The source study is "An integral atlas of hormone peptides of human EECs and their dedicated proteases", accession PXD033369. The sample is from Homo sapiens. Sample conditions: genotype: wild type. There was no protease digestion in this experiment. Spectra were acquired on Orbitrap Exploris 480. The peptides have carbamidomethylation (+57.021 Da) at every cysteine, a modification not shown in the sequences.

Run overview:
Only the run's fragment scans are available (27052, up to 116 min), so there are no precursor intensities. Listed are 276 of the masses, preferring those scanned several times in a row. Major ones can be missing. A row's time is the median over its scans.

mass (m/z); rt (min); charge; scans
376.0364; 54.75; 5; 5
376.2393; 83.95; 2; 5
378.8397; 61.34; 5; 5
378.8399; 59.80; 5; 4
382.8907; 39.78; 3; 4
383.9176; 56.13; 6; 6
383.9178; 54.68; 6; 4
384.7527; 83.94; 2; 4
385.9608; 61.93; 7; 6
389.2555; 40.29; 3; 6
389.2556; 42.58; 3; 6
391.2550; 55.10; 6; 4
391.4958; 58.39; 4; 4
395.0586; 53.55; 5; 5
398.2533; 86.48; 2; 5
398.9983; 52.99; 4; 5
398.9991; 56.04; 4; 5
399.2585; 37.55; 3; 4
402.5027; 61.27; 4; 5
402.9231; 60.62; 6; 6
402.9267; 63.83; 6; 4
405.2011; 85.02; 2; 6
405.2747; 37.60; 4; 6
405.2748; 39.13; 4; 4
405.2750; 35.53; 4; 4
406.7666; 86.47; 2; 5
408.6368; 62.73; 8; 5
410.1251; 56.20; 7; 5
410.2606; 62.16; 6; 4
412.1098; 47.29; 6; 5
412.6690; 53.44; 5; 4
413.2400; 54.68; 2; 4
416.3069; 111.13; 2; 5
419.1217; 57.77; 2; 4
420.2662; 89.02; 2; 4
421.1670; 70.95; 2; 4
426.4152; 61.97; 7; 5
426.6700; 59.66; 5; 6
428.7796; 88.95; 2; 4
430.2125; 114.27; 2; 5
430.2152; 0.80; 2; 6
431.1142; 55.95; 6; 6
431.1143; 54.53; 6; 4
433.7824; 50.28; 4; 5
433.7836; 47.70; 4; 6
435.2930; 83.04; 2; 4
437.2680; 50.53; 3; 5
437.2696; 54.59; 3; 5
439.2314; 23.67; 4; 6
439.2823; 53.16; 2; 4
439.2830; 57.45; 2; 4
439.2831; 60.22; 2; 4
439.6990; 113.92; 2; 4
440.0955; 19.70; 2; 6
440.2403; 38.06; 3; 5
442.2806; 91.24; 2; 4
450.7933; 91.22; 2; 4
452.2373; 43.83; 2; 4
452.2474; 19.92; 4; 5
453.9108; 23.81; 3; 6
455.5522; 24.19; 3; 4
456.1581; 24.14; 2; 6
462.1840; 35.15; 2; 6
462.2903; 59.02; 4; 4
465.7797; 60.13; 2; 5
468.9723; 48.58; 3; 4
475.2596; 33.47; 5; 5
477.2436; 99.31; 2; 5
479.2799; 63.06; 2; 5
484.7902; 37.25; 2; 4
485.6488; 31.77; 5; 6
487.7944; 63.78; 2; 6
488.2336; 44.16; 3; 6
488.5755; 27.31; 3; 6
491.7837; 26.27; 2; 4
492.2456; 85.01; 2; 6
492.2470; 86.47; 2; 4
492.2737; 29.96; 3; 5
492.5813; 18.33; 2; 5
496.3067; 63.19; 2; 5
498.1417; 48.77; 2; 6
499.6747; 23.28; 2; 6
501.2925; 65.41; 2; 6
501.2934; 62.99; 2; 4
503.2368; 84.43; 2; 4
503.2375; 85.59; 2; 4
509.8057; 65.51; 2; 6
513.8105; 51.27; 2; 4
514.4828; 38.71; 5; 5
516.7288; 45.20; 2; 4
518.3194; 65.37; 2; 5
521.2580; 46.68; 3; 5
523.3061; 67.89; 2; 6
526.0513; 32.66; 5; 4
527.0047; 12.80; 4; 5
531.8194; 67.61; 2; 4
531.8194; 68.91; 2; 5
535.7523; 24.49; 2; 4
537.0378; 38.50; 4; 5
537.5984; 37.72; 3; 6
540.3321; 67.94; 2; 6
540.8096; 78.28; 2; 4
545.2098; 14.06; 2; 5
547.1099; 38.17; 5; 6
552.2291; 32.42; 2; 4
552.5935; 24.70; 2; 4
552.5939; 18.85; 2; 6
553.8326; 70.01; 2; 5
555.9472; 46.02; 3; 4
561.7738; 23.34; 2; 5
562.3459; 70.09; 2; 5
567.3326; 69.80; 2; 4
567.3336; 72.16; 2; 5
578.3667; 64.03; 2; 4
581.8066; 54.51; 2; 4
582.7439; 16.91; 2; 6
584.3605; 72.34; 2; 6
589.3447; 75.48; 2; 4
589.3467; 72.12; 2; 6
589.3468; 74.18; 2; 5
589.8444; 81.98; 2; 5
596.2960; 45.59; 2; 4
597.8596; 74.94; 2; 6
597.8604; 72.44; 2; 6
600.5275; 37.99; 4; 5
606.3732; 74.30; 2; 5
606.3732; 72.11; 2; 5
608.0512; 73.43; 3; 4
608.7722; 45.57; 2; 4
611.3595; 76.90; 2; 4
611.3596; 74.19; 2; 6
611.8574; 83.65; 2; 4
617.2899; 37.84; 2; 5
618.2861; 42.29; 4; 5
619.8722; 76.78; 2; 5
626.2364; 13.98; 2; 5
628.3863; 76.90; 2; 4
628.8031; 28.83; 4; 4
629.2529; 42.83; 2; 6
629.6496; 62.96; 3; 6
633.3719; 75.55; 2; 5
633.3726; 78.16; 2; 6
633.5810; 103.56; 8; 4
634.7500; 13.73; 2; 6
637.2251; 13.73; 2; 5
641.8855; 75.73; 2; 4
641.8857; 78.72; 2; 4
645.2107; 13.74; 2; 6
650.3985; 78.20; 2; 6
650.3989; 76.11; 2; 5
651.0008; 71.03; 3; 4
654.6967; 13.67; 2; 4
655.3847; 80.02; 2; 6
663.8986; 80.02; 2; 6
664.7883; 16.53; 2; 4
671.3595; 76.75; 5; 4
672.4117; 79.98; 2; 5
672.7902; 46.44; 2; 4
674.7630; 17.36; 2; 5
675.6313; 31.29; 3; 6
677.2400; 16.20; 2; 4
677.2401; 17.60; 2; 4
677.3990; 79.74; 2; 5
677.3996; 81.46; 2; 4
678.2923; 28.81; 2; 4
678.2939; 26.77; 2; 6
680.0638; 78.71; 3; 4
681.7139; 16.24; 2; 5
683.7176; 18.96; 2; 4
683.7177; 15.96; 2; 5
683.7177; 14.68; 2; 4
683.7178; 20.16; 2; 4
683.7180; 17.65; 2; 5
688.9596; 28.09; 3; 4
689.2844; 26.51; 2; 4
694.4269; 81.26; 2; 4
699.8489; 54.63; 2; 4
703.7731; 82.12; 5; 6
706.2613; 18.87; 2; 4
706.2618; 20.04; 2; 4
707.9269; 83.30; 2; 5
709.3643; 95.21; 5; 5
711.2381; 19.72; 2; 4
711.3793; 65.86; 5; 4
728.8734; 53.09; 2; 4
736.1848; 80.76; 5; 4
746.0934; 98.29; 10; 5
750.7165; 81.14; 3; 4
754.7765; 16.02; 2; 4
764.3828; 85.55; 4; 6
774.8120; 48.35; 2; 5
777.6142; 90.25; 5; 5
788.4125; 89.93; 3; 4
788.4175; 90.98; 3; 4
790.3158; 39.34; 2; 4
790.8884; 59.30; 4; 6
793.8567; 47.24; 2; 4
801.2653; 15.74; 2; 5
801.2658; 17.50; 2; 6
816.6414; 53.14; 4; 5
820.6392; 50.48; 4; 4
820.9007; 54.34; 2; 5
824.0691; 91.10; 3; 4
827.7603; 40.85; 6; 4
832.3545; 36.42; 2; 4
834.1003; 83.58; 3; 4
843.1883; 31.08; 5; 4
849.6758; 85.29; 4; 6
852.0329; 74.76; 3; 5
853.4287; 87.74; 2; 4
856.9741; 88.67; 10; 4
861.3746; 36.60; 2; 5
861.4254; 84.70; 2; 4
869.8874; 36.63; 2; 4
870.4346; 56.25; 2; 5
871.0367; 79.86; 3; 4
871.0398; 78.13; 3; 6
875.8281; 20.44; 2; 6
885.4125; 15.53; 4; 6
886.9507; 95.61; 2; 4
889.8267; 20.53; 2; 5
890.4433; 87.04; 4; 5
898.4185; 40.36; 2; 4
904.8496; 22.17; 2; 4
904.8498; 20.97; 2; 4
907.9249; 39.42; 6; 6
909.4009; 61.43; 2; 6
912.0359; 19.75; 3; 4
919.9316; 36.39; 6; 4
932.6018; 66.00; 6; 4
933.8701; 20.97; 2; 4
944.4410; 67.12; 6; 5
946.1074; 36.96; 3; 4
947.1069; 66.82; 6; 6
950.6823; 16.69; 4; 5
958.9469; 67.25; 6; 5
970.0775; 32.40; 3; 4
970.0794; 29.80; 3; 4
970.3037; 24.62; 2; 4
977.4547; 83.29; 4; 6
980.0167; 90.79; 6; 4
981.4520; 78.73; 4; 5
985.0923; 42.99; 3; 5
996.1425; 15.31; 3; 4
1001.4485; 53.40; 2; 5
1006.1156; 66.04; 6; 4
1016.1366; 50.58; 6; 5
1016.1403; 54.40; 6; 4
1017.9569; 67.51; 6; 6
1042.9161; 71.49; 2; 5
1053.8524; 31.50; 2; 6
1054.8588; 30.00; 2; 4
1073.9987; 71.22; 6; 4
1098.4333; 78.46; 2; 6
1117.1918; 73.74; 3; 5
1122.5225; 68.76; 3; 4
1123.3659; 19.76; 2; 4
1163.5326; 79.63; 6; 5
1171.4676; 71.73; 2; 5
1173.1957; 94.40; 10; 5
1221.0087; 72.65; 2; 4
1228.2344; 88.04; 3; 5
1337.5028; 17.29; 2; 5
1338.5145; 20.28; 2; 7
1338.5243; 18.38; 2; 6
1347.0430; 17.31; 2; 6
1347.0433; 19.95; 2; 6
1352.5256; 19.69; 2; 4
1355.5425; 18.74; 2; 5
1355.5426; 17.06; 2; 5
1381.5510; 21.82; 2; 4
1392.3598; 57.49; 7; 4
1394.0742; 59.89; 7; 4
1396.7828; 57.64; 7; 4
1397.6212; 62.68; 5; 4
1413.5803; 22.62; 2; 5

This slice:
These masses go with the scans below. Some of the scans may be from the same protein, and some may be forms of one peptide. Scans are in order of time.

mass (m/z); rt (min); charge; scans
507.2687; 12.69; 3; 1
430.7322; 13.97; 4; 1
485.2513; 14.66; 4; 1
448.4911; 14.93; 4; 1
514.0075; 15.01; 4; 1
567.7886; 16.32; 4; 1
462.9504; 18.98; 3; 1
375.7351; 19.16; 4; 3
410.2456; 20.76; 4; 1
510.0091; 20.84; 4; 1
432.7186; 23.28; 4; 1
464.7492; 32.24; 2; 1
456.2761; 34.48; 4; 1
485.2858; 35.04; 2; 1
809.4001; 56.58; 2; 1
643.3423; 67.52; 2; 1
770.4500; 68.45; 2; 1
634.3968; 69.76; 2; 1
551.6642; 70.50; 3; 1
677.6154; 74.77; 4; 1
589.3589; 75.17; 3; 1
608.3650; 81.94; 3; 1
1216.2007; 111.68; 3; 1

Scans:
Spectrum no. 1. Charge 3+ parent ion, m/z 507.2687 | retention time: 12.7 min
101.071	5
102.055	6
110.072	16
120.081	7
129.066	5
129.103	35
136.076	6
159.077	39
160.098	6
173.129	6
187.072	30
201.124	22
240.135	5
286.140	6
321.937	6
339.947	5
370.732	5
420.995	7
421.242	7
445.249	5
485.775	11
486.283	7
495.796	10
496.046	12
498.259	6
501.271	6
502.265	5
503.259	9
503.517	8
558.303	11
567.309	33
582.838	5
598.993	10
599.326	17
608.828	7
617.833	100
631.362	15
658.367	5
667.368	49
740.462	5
Top candidate: DAVTYTEHAKRKT
How sure: probable
From: Histone H4 (H4C1, P62805)
Matched peaks: y1-H2O (102.055); immonium H (110.072); immonium Y (136.076); a2 (159.077); int VT-CO (173.129); b2 (187.072); int VT (201.124); b3 (286.140); y6(2+) (370.732); y11(3+) (445.249); y8(2+) (485.775); precursor-H2O(3+) (501.271); y9-H2O(2+) (558.303); y9(2+) (567.309); y10-H2O(2+) (608.828); y10(2+) (617.833); y11-H2O(2+) (658.367); y11(2+) (667.368); y6 (740.462)

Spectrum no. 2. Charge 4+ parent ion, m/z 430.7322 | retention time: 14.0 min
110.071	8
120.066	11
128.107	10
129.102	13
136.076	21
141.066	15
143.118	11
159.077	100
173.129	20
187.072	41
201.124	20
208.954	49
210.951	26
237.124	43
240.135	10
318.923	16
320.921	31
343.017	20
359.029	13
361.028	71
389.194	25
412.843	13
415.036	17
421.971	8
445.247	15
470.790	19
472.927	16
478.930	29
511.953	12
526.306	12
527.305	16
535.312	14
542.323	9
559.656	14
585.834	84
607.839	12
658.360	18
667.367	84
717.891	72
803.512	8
Against scan 1, this peptide measures about 200.12 Da heavier. Shared peaks include scan 1's b2. Moved by the same mass, divided by the ion's charge: scan 1's y6(2+) to 470.790 (y8(2+) here), y8(2+) to 585.834 (y10(2+) here), y9(2+) to 667.367 (y11(2+) here), y10(2+) to 717.891 (y12(2+) here), y11(3+) to 511.953 (y13(3+) here).
Top candidate: DAVTYTEHAKRKTVT
How sure: secure
From: Histone H4 (H4C1, P62805)
Matched peaks: immonium H (110.071); y1 (120.066); immonium Y (136.076); a2 (159.077); b2 (187.072); y2-H2O (201.124); y11(3+) (445.247); y8(2+) (470.790); y12(3+) (478.930); y13(3+) (511.953); y9-H2O(2+) (526.306); y9(2+) (535.312); y10(2+) (585.834); y11-H2O(2+) (658.360); y11(2+) (667.367); y12(2+) (717.891); y7 (803.512)

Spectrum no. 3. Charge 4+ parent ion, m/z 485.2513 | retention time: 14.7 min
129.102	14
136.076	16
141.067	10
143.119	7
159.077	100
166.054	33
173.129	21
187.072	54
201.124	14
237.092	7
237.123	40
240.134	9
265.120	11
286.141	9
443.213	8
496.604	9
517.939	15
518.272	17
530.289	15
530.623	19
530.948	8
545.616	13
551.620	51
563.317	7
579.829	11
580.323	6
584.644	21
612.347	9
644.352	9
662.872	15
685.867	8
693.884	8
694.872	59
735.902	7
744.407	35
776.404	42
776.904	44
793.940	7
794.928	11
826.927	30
Relative to scan 2, the neutral mass is about 218.08 Da heavier. Shared peaks include scan 2's b2. Moved by the same mass, divided by the ion's charge: that scan's y8(2+) to 579.829 (y10(2+) here), y9(2+) to 644.352 (y11(2+) here), y10(2+) to 694.872 (y12(2+) here), y11(2+) to 776.404 (y13(2+) here), y11(3+) to 517.939 (y13(3+) here).
Top candidate: DAVTYTEHAKRKTVTAM(ox)
How sure: secure
From: Histone H4 (H4C1, P62805)
Matched peaks: immonium Y (136.076); a2 (159.077); y1 (166.054); int VT-CO (173.129); b2 (187.072); int VT (201.124); y2 (237.092); int TY-CO (237.123); int TY (265.120); b3 (286.141); y13(3+) (517.939); y13(3+) iso1 (518.272); y14(3+) (551.620); y10(2+) (579.829); y15(3+) (584.644); y11-CH4SO(2+) (612.347); y11(2+) (644.352); y12-CH4SO(2+) (662.872); y12-H2O(2+) (685.867); y12(2+) (694.872); y13-CH4SO(2+) (744.407); y13(2+) (776.404); y13(2+) iso1 (776.904); y14-CH4SO(2+) (794.928); y14(2+) (826.927)

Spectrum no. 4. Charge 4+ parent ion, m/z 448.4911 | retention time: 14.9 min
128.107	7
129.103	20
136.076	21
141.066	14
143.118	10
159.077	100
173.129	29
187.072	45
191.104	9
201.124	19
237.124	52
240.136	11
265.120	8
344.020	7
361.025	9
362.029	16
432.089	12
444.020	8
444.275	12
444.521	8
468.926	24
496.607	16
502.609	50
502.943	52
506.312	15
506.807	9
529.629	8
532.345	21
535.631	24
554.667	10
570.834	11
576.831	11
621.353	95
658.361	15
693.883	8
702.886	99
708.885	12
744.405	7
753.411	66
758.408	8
Against scan 2, the neutral mass is about 71.04 Da heavier. Recurring here: that scan's b2. Moved by the same mass, divided by the ion's charge: that scan's y1 to 191.104 (y2 here), y8(2+) to 506.312 (y9(2+) here), y9(2+) to 570.834 (y10(2+) here), y10(2+) to 621.353 (y11(2+) here), y11(2+) to 702.886 (y12(2+) here).
Top candidate: DAVTYTEHAKRKTVTA
How sure: probable
From: Histone H4 (H4C1, P62805)
Matched peaks: immonium Y (136.076); a2 (159.077); int VT-CO (173.129); b2 (187.072); y2 (191.104); int VT (201.124); int TY-CO (237.124); int TY (265.120); y12(3+) (468.926); y13(3+) (502.609); y13(3+) iso1 (502.943); y9(2+) (506.312); y14(3+) (535.631); y10(2+) (570.834); y11(2+) (621.353); y12-H2O(2+) (693.883); y12(2+) (702.886); y13-H2O(2+) (744.405); y13(2+) (753.411)

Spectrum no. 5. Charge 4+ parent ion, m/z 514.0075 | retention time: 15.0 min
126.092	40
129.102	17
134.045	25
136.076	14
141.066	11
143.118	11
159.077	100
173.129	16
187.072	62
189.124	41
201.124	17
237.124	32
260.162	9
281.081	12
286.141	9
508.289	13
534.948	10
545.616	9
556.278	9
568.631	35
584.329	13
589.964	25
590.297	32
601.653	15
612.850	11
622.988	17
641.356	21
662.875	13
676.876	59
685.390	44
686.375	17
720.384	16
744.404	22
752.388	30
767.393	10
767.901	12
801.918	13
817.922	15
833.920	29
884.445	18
Relative to scan 3, this peptide measures about 115.02 Da heavier. The peaks in common include that scan's b2 and b3. Shifted by that mass, divided by the ion's charge: scan 3's y1 to 281.081 (y2 here), y12(2+) to 752.388 (y13(2+) here), y13(2+) to 833.920 (y14(2+) here), y13(3+) to 556.278 (y14(3+) here), y14(2+) to 884.445 (y15(2+) here).
Top candidate: DAVTYTEHAKRKTVTAM(ox)D
How sure: probable
From: Histone H4 (H4C1, P62805)
Matched peaks: y1 (134.045); immonium Y (136.076); a2 (159.077); b2 (187.072); y2 (281.081); b3 (286.141); y14(3+) (556.278); y15(3+) (589.964); y15(3+) iso1 (590.297); y16(3+) (622.988); y13-CH4SO(2+) (720.384); y13(2+) (752.388); y14-CH4SO(2+) (801.918); y14(2+) (833.920); y15(2+) (884.445)

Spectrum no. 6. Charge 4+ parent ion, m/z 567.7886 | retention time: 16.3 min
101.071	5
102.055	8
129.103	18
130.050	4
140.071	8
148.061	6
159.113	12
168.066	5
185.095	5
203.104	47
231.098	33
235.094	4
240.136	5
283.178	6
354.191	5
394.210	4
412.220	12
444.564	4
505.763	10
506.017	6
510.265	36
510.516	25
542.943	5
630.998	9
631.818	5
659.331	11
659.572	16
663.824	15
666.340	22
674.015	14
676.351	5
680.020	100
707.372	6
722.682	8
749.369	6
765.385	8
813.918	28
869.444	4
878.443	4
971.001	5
Top candidate: TEPGKEPPTPDKEISEKEKE
How sure: probable
From: Protein ERGIC-53 (LMAN1, P49257)
Matched peaks: immonium E (102.055); y1-H2O (130.050); y1 (148.061); y3(2+) (203.104); b2 (231.098); int PGK (283.178); int EPGK (412.220); y11(3+) (444.564); y18(4+) (510.265); y18(4+) iso1 (510.516); y14(3+) (542.943); y11(2+) (666.340); y18(3+) (680.020); y6 (749.369); y13(2+) (765.385); y14(2+) (813.918); y15-H2O(2+) (869.444); y15(2+) (878.443); y17(2+) (971.001)

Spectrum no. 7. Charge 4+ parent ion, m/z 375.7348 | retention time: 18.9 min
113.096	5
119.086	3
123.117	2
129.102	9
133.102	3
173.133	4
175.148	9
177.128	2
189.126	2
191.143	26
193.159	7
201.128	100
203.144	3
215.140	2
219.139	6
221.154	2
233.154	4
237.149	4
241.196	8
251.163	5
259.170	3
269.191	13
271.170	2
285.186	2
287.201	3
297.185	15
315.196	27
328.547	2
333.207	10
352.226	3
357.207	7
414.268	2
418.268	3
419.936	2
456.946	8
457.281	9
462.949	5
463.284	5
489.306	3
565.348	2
Top candidate: LEKAKAKELATKLG
How sure: probable
From: Large ribosomal subunit protein eL8 (RPL7A, P62424)
Matched peaks: y2 (189.126); a2 (215.140); y4 (418.268); y12(3+) (419.936); y13(3+) (462.949); y13(3+) iso1 (463.284); y5 (489.306); y11(2+) (565.348)

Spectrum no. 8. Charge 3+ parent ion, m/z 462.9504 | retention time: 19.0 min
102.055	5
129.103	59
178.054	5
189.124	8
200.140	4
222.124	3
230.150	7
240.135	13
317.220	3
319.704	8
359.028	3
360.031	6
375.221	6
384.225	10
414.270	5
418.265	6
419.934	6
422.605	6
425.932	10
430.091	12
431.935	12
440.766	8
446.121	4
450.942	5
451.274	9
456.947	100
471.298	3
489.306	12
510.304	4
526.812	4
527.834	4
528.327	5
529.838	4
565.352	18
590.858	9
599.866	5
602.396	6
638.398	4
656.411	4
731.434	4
Against scan 7, this peptide measures about 113.08 Da lighter. Recurring here: scan 7's y2, y4, y5, y11(2+) and y12(3+).
Top candidate: EKAKAKELATKLG
How sure: secure
From: Large ribosomal subunit protein eL8 (RPL7A, P62424)
Matched peaks: a1 (102.055); y2 (189.124); int KA (200.140); a2 (230.150); b2-H2O (240.135); y3 (317.220); b6-H2O(2+) (319.704); b7-H2O(2+) (384.225); int LATK (414.270); y4 (418.265); y12(3+) (419.934); b8-H2O(2+) (440.766); precursor-H2O(3+) (456.947); y5-H2O (471.298); y5 (489.306); b5-H2O (510.304); b10-H2O(2+) (526.812); y10(2+) (529.838); y11(2+) (565.352); b11-H2O(2+) (590.858); b11(2+) (599.866); y6 (602.396); b6-H2O (638.398); b6 (656.411); y7 (731.434)

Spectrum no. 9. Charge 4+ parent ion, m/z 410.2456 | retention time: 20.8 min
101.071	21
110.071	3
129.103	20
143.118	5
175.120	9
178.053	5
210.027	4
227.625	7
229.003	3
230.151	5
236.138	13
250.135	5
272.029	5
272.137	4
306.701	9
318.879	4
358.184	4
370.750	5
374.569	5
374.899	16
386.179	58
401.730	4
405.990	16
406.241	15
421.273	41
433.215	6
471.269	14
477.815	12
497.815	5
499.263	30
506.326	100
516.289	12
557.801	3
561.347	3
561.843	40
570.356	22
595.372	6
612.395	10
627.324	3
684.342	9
Top candidate: RDNIQGITKPAIRR
How sure: secure
From: Histone H4 (H4C1, P62805)
Matched peaks: immonium Q (101.071); y1 (175.120); int TK (230.151); b4(2+) (250.135); b2 (272.137); y5(2+) (306.701); y8(3+) (318.879); a3 (358.184); y6(2+) (370.750); b3 (386.179); precursor-NH3(4+) (405.990); precursor-NH3(4+) iso1 (406.241); y7(2+) (421.273); a4 (471.269); y8(2+) (477.815); y9-NH3(2+) (497.815); b4 (499.263); y9(2+) (506.326); y10-H2O(2+) (561.347); y10-NH3(2+) (561.843); y10(2+) (570.356); y5-NH3 (595.372); y5 (612.395); b5 (627.324); b6 (684.342)

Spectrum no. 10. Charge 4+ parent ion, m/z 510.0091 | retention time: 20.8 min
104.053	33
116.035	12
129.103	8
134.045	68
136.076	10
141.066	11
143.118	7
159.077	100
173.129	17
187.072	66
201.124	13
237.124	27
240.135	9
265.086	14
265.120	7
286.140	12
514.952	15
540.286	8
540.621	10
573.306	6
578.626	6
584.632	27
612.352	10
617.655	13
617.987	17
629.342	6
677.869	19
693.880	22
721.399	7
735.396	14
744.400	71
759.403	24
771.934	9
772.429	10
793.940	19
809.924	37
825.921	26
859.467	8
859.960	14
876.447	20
Against scan 5, the neutral mass is about 15.99 Da lighter. The peaks in common include scan 5's b2, b3 and y1. Shifted by that mass, divided by the ion's charge: that scan's y2 to 265.086, y14(2+) to 825.921, y15(2+) to 876.447, y15(3+) to 584.632, y16(3+) to 617.655.
Top candidate: DAVTYTEHAKRKTVTAMD
How sure: probable
From: Histone H4 (H4C1, P62805)
Matched peaks: immonium M (104.053); y1-H2O (116.035); y1 (134.045); immonium Y (136.076); a2 (159.077); int VT-CO (173.129); b2 (187.072); int VT (201.124); int TY-CO (237.124); y2 (265.086); int TY (265.120); b3 (286.140); y15(3+) (584.632); y16(3+) (617.655); y16(3+) iso1 (617.987); y11(2+) (629.342); y14(2+) (825.921); y15(2+) (876.447)

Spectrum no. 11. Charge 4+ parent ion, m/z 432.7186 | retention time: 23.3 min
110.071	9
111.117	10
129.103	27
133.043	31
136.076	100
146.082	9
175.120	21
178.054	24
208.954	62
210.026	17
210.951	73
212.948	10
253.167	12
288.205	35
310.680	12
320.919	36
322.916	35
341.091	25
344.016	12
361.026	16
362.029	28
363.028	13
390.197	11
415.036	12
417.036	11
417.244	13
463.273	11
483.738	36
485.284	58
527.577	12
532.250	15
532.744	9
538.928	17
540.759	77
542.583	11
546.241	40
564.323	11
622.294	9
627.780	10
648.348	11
Top candidate: IRTNYNDRYDEIR
How sure: secure
From: Large ribosomal subunit protein eL8 (RPL7A, P62424)
Matched peaks: immonium Y (136.076); y1 (175.120); b2-NH3 (253.167); y2 (288.205); y3 (417.244); y7(2+) (483.738); b4 (485.284); y8-NH3(2+) (532.250); y12(3+) (538.928); y8(2+) (540.759); y9(2+) (622.294); b5 (648.348)

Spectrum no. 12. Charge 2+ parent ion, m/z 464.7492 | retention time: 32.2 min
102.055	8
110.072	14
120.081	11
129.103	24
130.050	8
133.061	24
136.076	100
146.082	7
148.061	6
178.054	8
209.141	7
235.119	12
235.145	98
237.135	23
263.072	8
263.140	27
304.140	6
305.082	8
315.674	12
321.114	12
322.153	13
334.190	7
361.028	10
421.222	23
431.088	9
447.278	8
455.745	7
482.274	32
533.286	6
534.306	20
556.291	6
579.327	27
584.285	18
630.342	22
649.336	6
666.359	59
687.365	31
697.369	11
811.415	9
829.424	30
Top candidate: VYSPHVLN
How sure: secure
From: Dynamin-2 (DNM2, P50570) (or a close relative)
Matched peaks: immonium H (110.072); y1 (133.061); immonium Y (136.076); int HV-CO (209.141); int PH (235.119); a2 (235.145); int HV (237.135); b2 (263.140); int SPH-H2O (304.140); int SPH (322.153); int PHV (334.190); int SPHV (421.222); precursor-H2O(2+) (455.745); y4 (482.274); a5 (556.291); y5 (579.327); b5 (584.285); y6-NH3 (649.336); y6 (666.359); y7-H2O (811.415); y7 (829.424)

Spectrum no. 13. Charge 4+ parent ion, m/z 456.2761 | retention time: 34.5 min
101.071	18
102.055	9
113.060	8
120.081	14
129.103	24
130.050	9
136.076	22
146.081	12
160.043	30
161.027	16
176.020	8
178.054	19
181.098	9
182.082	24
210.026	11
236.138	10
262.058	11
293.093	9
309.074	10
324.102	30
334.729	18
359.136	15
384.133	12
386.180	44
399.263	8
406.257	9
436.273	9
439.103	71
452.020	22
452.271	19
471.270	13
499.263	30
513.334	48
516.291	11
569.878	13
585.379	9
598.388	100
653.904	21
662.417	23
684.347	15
Compared with scan 9, the neutral mass is about 184.12 Da heavier. The peaks in common include scan 9's b3, b4 and b6. Shifted by that mass, divided by the ion's charge: scan 9's y7(2+) to 513.334 (y9(2+) here), y8(2+) to 569.878 (y10(2+) here), y9(2+) to 598.388 (y11(2+) here), y10(2+) to 662.417 (y12(2+) here).
Top candidate: RDNIQGITKPAIRRLA
How sure: probable
From: Histone H4 (H4C1, P62805)
Matched peaks: immonium Q (101.071); b3 (386.180); y11(3+) (399.263); precursor-NH3(4+) (452.020); precursor-NH3(4+) iso1 (452.271); a4 (471.270); b4 (499.263); y9(2+) (513.334); y10(2+) (569.878); y11(2+) (598.388); y12-NH3(2+) (653.904); y12(2+) (662.417); b6 (684.347)

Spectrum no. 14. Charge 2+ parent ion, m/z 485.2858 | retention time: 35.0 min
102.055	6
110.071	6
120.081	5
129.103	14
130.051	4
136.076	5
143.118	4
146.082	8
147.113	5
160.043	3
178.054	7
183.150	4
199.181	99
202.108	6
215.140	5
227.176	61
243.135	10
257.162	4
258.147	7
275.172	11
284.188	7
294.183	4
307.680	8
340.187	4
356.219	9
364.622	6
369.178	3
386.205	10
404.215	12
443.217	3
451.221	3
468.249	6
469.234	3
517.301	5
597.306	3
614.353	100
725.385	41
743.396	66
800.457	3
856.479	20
Top candidate: LLEPIEQK
How sure: secure
From: Rab GDP dissociation inhibitor beta (GDI2, P50395)
Matched peaks: immonium E (102.055); y1-H2O (129.103); y1 (147.113); a2 (199.181); int LE-CO (215.140); b2 (227.176); int LE (243.135); y2-H2O (257.162); y2-NH3 (258.147); y2 (275.172); y5(2+) (307.680); int LEP (340.187); b3 (356.219); y3-H2O (386.205); y3 (404.215); int PIEQ (468.249); int EPIE (469.234); y4 (517.301); y5 (614.353); y6-H2O (725.385); y6 (743.396); y7 (856.479)

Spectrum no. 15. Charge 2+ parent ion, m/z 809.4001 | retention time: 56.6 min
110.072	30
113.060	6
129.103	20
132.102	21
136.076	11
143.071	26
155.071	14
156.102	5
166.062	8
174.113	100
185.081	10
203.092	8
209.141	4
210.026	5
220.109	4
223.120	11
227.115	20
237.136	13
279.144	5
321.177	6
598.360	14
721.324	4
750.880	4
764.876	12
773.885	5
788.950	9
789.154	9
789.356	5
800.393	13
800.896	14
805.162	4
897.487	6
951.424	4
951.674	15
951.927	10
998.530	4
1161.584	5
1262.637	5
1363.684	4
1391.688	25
Top candidate: ENVIRDAVTYTEHA
How sure: probable
From: Histone H4 (H4C1, P62805)
Matched peaks: immonium H (110.072); immonium Y (136.076); y2 (227.115); y6 (721.324); b13(2+) (764.876); precursor-H2O(2+) (800.393); precursor-NH3(2+) (800.896); b8 (897.487); b9 (998.530); b10 (1161.584); b11 (1262.637); a12 (1363.684); b12 (1391.688)

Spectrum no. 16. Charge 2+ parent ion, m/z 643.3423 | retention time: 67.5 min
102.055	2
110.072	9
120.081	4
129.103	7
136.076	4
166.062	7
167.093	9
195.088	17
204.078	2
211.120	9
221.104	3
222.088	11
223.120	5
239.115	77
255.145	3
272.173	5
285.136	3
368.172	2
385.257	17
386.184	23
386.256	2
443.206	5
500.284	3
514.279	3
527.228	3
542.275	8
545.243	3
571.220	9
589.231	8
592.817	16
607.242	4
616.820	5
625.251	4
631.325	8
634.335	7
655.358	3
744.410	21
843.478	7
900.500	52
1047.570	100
Top candidate: THFGVLMDLPR
How sure: secure
From: Adhesion G-protein coupled receptor G6 (ADGRG6, Q86SQ4)
Matched peaks: immonium H (110.072); immonium F (120.081); a2 (211.120); b2-H2O (221.104); b2 (239.115); y2-NH3 (255.145); y2 (272.173); int HF (285.136); b3-H2O (368.172); y3 (385.257); b3 (386.184); b4 (443.206); y4 (500.284); a5 (514.279); b5 (542.275); y10(2+) (592.817); y5 (631.325); precursor-H2O(2+) (634.335); b6 (655.358); y6 (744.410); y7 (843.478); y8 (900.500); y9 (1047.570)

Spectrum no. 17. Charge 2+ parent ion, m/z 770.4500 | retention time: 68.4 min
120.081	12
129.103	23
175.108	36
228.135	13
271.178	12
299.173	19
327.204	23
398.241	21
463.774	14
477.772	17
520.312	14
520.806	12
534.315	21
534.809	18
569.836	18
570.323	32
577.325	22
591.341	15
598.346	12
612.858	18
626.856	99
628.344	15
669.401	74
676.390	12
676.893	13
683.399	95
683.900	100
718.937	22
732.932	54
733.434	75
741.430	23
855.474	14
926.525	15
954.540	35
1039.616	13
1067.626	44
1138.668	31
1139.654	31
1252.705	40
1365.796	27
Top candidate: DRKEVLGGVIAGGLVG
How sure: secure
From: Syndecan-1 (SDC1, P18827)
Matched peaks: y2 (175.108); int LGG (228.135); int IAGG (299.173); y4-H2O (327.204); b9(2+) (477.772); b10(2+) (534.315); b11(2+) (569.836); b12(2+) (598.346); b13(2+) (626.856); b5 (628.344); b14(2+) (683.399); b14(2+) iso1 (683.900); b15(2+) (732.932); b15(2+) iso1 (733.434); b6 (741.430); b8 (855.474); b9 (954.540); b10 (1067.626); b11 (1138.668); b13 (1252.705); b14 (1365.796)

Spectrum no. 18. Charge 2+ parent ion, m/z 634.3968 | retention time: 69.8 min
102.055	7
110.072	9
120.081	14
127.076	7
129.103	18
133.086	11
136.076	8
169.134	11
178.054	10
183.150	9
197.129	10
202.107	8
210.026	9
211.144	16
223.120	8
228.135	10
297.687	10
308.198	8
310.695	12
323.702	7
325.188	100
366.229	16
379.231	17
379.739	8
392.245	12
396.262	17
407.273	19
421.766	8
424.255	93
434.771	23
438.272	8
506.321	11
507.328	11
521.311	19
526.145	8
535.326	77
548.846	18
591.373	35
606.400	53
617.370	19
Top candidate: VPQVPVIQLFK
How sure: uncertain
From: Cytokine receptor common subunit beta (CSF2RB, P32927), if the peptide is right
Matched peaks: immonium F (120.081); y1-H2O (129.103); a2 (169.134); b2 (197.129); int QV (228.135); b3 (325.188); a4 (396.262); b4 (424.255); int PVIQ (438.272); b5 (521.311); y4 (535.326)

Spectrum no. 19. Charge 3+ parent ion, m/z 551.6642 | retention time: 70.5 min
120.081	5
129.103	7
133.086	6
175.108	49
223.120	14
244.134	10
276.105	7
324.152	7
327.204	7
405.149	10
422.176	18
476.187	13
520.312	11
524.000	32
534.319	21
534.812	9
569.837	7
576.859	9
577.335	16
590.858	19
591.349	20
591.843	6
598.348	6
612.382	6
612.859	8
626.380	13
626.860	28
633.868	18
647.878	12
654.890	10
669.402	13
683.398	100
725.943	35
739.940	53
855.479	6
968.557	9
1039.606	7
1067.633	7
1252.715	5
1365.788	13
Against scan 17, the neutral mass is about 113.09 Da heavier. The peaks in common include scan 17's y2. Moved by the same mass, divided by the ion's charge: that scan's b8 to 968.557 (b9 here), b9 to 1067.633 (b10 here), b9(2+) to 534.319 (b10(2+) here), b10(2+) to 590.858 (b11(2+) here), b11(2+) to 626.380 (b12(2+) here).
Top candidate: LDRKEVLGGVIAGGLVG
How sure: probable
From: Syndecan-1 (SDC1, P18827)
Matched peaks: y2 (175.108); y4-H2O (327.204); b10(2+) (534.319); b11(2+) (590.858); b12(2+) (626.380); b13(2+) (654.890); b14(2+) (683.398); b15(2+) (739.940); b9 (968.557); b10 (1067.633); b14 (1365.788)

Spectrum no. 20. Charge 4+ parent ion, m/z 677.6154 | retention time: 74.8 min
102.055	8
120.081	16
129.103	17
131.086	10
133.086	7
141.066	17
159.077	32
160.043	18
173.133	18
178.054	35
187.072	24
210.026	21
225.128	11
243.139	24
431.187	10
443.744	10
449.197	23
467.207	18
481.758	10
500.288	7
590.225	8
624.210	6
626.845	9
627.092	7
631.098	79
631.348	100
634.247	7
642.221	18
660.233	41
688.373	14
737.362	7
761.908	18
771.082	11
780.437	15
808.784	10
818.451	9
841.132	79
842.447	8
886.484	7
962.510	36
Top candidate: GEPLGRVSFELFADKVPKTAENFR
How sure: probable
From: Peptidyl-prolyl cis-trans isomerase A (PPIA, P62937)
Matched peaks: immonium E (102.055); immonium F (120.081); a2 (159.077); b2 (187.072); y8(2+) (481.758); y22(4+) (631.098); y22(4+) iso1 (631.348); y12(2+) (688.373); y6 (737.362); y13(2+) (761.908); y20(3+) (771.082); y21(3+) (808.784); y14(2+) (818.451); y22(3+) (841.132); y8 (962.510)

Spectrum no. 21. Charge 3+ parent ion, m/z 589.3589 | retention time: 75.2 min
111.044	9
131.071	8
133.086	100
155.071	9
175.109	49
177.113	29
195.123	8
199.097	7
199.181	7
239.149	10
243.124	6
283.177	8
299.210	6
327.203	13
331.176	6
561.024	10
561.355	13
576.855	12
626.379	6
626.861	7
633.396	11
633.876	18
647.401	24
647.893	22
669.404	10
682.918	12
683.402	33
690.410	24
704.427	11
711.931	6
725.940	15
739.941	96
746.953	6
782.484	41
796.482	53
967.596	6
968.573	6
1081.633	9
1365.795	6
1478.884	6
Compared with scan 19, the neutral mass is about 113.08 Da heavier. Shared peaks include that scan's y2. Shifted by that mass, divided by the ion's charge: that scan's b9 to 1081.633 (b10 here), b11(2+) to 647.401 (b12(2+) here), b12(2+) to 682.918 (b13(2+) here), b14 to 1478.884 (b15 here), b14(2+) to 739.941 (b15(2+) here).
Top candidate: LLDRKEVLGGVIAGGLVG
How sure: probable
From: Syndecan-1 (SDC1, P18827)
Matched peaks: y2 (175.109); a2 (199.181); y4-H2O (327.203); b12(2+) (647.401); b13(2+) (682.918); y15-NH3(2+) (704.427); b15(2+) (739.941); b16(2+) (796.482); b8 (967.596); b10 (1081.633); b15 (1478.884)

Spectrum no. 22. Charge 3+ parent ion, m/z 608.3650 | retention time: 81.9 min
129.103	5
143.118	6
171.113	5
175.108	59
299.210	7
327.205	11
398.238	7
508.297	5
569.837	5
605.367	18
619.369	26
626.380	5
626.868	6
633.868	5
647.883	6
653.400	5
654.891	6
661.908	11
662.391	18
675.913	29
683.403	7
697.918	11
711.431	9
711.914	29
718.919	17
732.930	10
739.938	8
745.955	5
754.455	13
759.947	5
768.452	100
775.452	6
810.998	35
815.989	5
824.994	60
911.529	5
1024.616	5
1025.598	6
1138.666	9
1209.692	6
Compared with scan 21, this peptide measures about 57.02 Da heavier. Recurring here: scan 21's y2. Shifted by that mass, divided by the ion's charge: scan 21's b8 to 1024.616 (b9 here), b10 to 1138.666 (b11 here), b12(2+) to 675.913 (b13(2+) here), b13(2+) to 711.431 (b14(2+) here), b15(2+) to 768.452 (b16(2+) here).
Top candidate: GLLDRKEVLGGVIAGGLVG
How sure: secure
From: Syndecan-1 (SDC1, P18827)
Matched peaks: a2 (143.118); b2 (171.113); y2 (175.108); y4-H2O (327.205); b11(2+) (569.837); b12(2+) (619.369); b13(2+) (675.913); b14(2+) (711.431); b15(2+) (739.938); b16(2+) (768.452); b17-H2O(2+) (815.989); b17(2+) (824.994); b8 (911.529); b9 (1024.616); b11 (1138.666)

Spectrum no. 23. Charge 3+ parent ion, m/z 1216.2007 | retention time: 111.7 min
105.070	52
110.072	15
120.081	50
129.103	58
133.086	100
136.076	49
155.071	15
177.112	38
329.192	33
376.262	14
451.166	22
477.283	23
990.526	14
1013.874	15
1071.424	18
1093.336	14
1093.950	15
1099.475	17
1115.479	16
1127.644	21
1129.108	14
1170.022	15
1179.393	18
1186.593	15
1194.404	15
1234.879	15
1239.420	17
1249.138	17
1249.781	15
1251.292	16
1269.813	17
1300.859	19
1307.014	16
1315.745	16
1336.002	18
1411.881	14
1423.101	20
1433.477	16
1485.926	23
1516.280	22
Top candidate: unassigned

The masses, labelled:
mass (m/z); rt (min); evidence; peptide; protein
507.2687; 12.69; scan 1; DAVTYTEHAKRKT; H4C1
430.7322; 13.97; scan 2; DAVTYTEHAKRKTVT; H4C1
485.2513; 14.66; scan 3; DAVTYTEHAKRKTVTAM(ox); H4C1
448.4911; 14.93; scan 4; DAVTYTEHAKRKTVTA; H4C1
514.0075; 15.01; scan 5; DAVTYTEHAKRKTVTAM(ox)D; H4C1
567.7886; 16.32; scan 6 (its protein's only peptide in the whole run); TEPGKEPPTPDKEISEKEKE; LMAN1 (rests on one peptide)
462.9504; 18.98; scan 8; EKAKAKELATKLG; RPL7A
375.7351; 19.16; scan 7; LEKAKAKELATKLG; RPL7A
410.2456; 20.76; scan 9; RDNIQGITKPAIRR; H4C1
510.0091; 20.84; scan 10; DAVTYTEHAKRKTVTAMD; H4C1
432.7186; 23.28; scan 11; IRTNYNDRYDEIR; RPL7A
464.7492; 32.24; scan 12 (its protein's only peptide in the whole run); VYSPHVLN; DNM2 (or a close relative) (rests on one peptide)
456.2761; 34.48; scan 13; RDNIQGITKPAIRRLA; H4C1
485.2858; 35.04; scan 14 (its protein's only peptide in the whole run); LLEPIEQK; GDI2 (rests on one peptide)
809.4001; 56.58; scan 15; ENVIRDAVTYTEHA; H4C1
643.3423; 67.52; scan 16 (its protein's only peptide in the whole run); THFGVLMDLPR; ADGRG6 (rests on one peptide)
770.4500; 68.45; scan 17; DRKEVLGGVIAGGLVG; SDC1
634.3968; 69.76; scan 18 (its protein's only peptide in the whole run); VPQVPVIQLFK (only a guess); CSF2RB, if the peptide is right (rests on one peptide)
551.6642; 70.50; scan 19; LDRKEVLGGVIAGGLVG; SDC1
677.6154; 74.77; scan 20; GEPLGRVSFELFADKVPKTAENFR; PPIA
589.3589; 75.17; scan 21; LLDRKEVLGGVIAGGLVG; SDC1
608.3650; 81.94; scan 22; GLLDRKEVLGGVIAGGLVG; SDC1
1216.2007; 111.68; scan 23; not assigned; -

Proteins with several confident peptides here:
- Scans 1, 2, 3, 4, 5, 9, 10, 13 and 15: 8 peptides of Histone H4 (H4C1, P62805). These scans cover residues 24-39 and 64-86 of its 103 residues.
- Scans 7, 8 and 11: 3 peptides of Large ribosomal subunit protein eL8 (RPL7A, P62424). These scans cover residues 222-234 and 253-266 of its 266 residues.
- Scans 17, 19, 21 and 22: 4 peptides of Syndecan-1 (SDC1, P18827). These scans cover residues 245-263 of its 310 residues.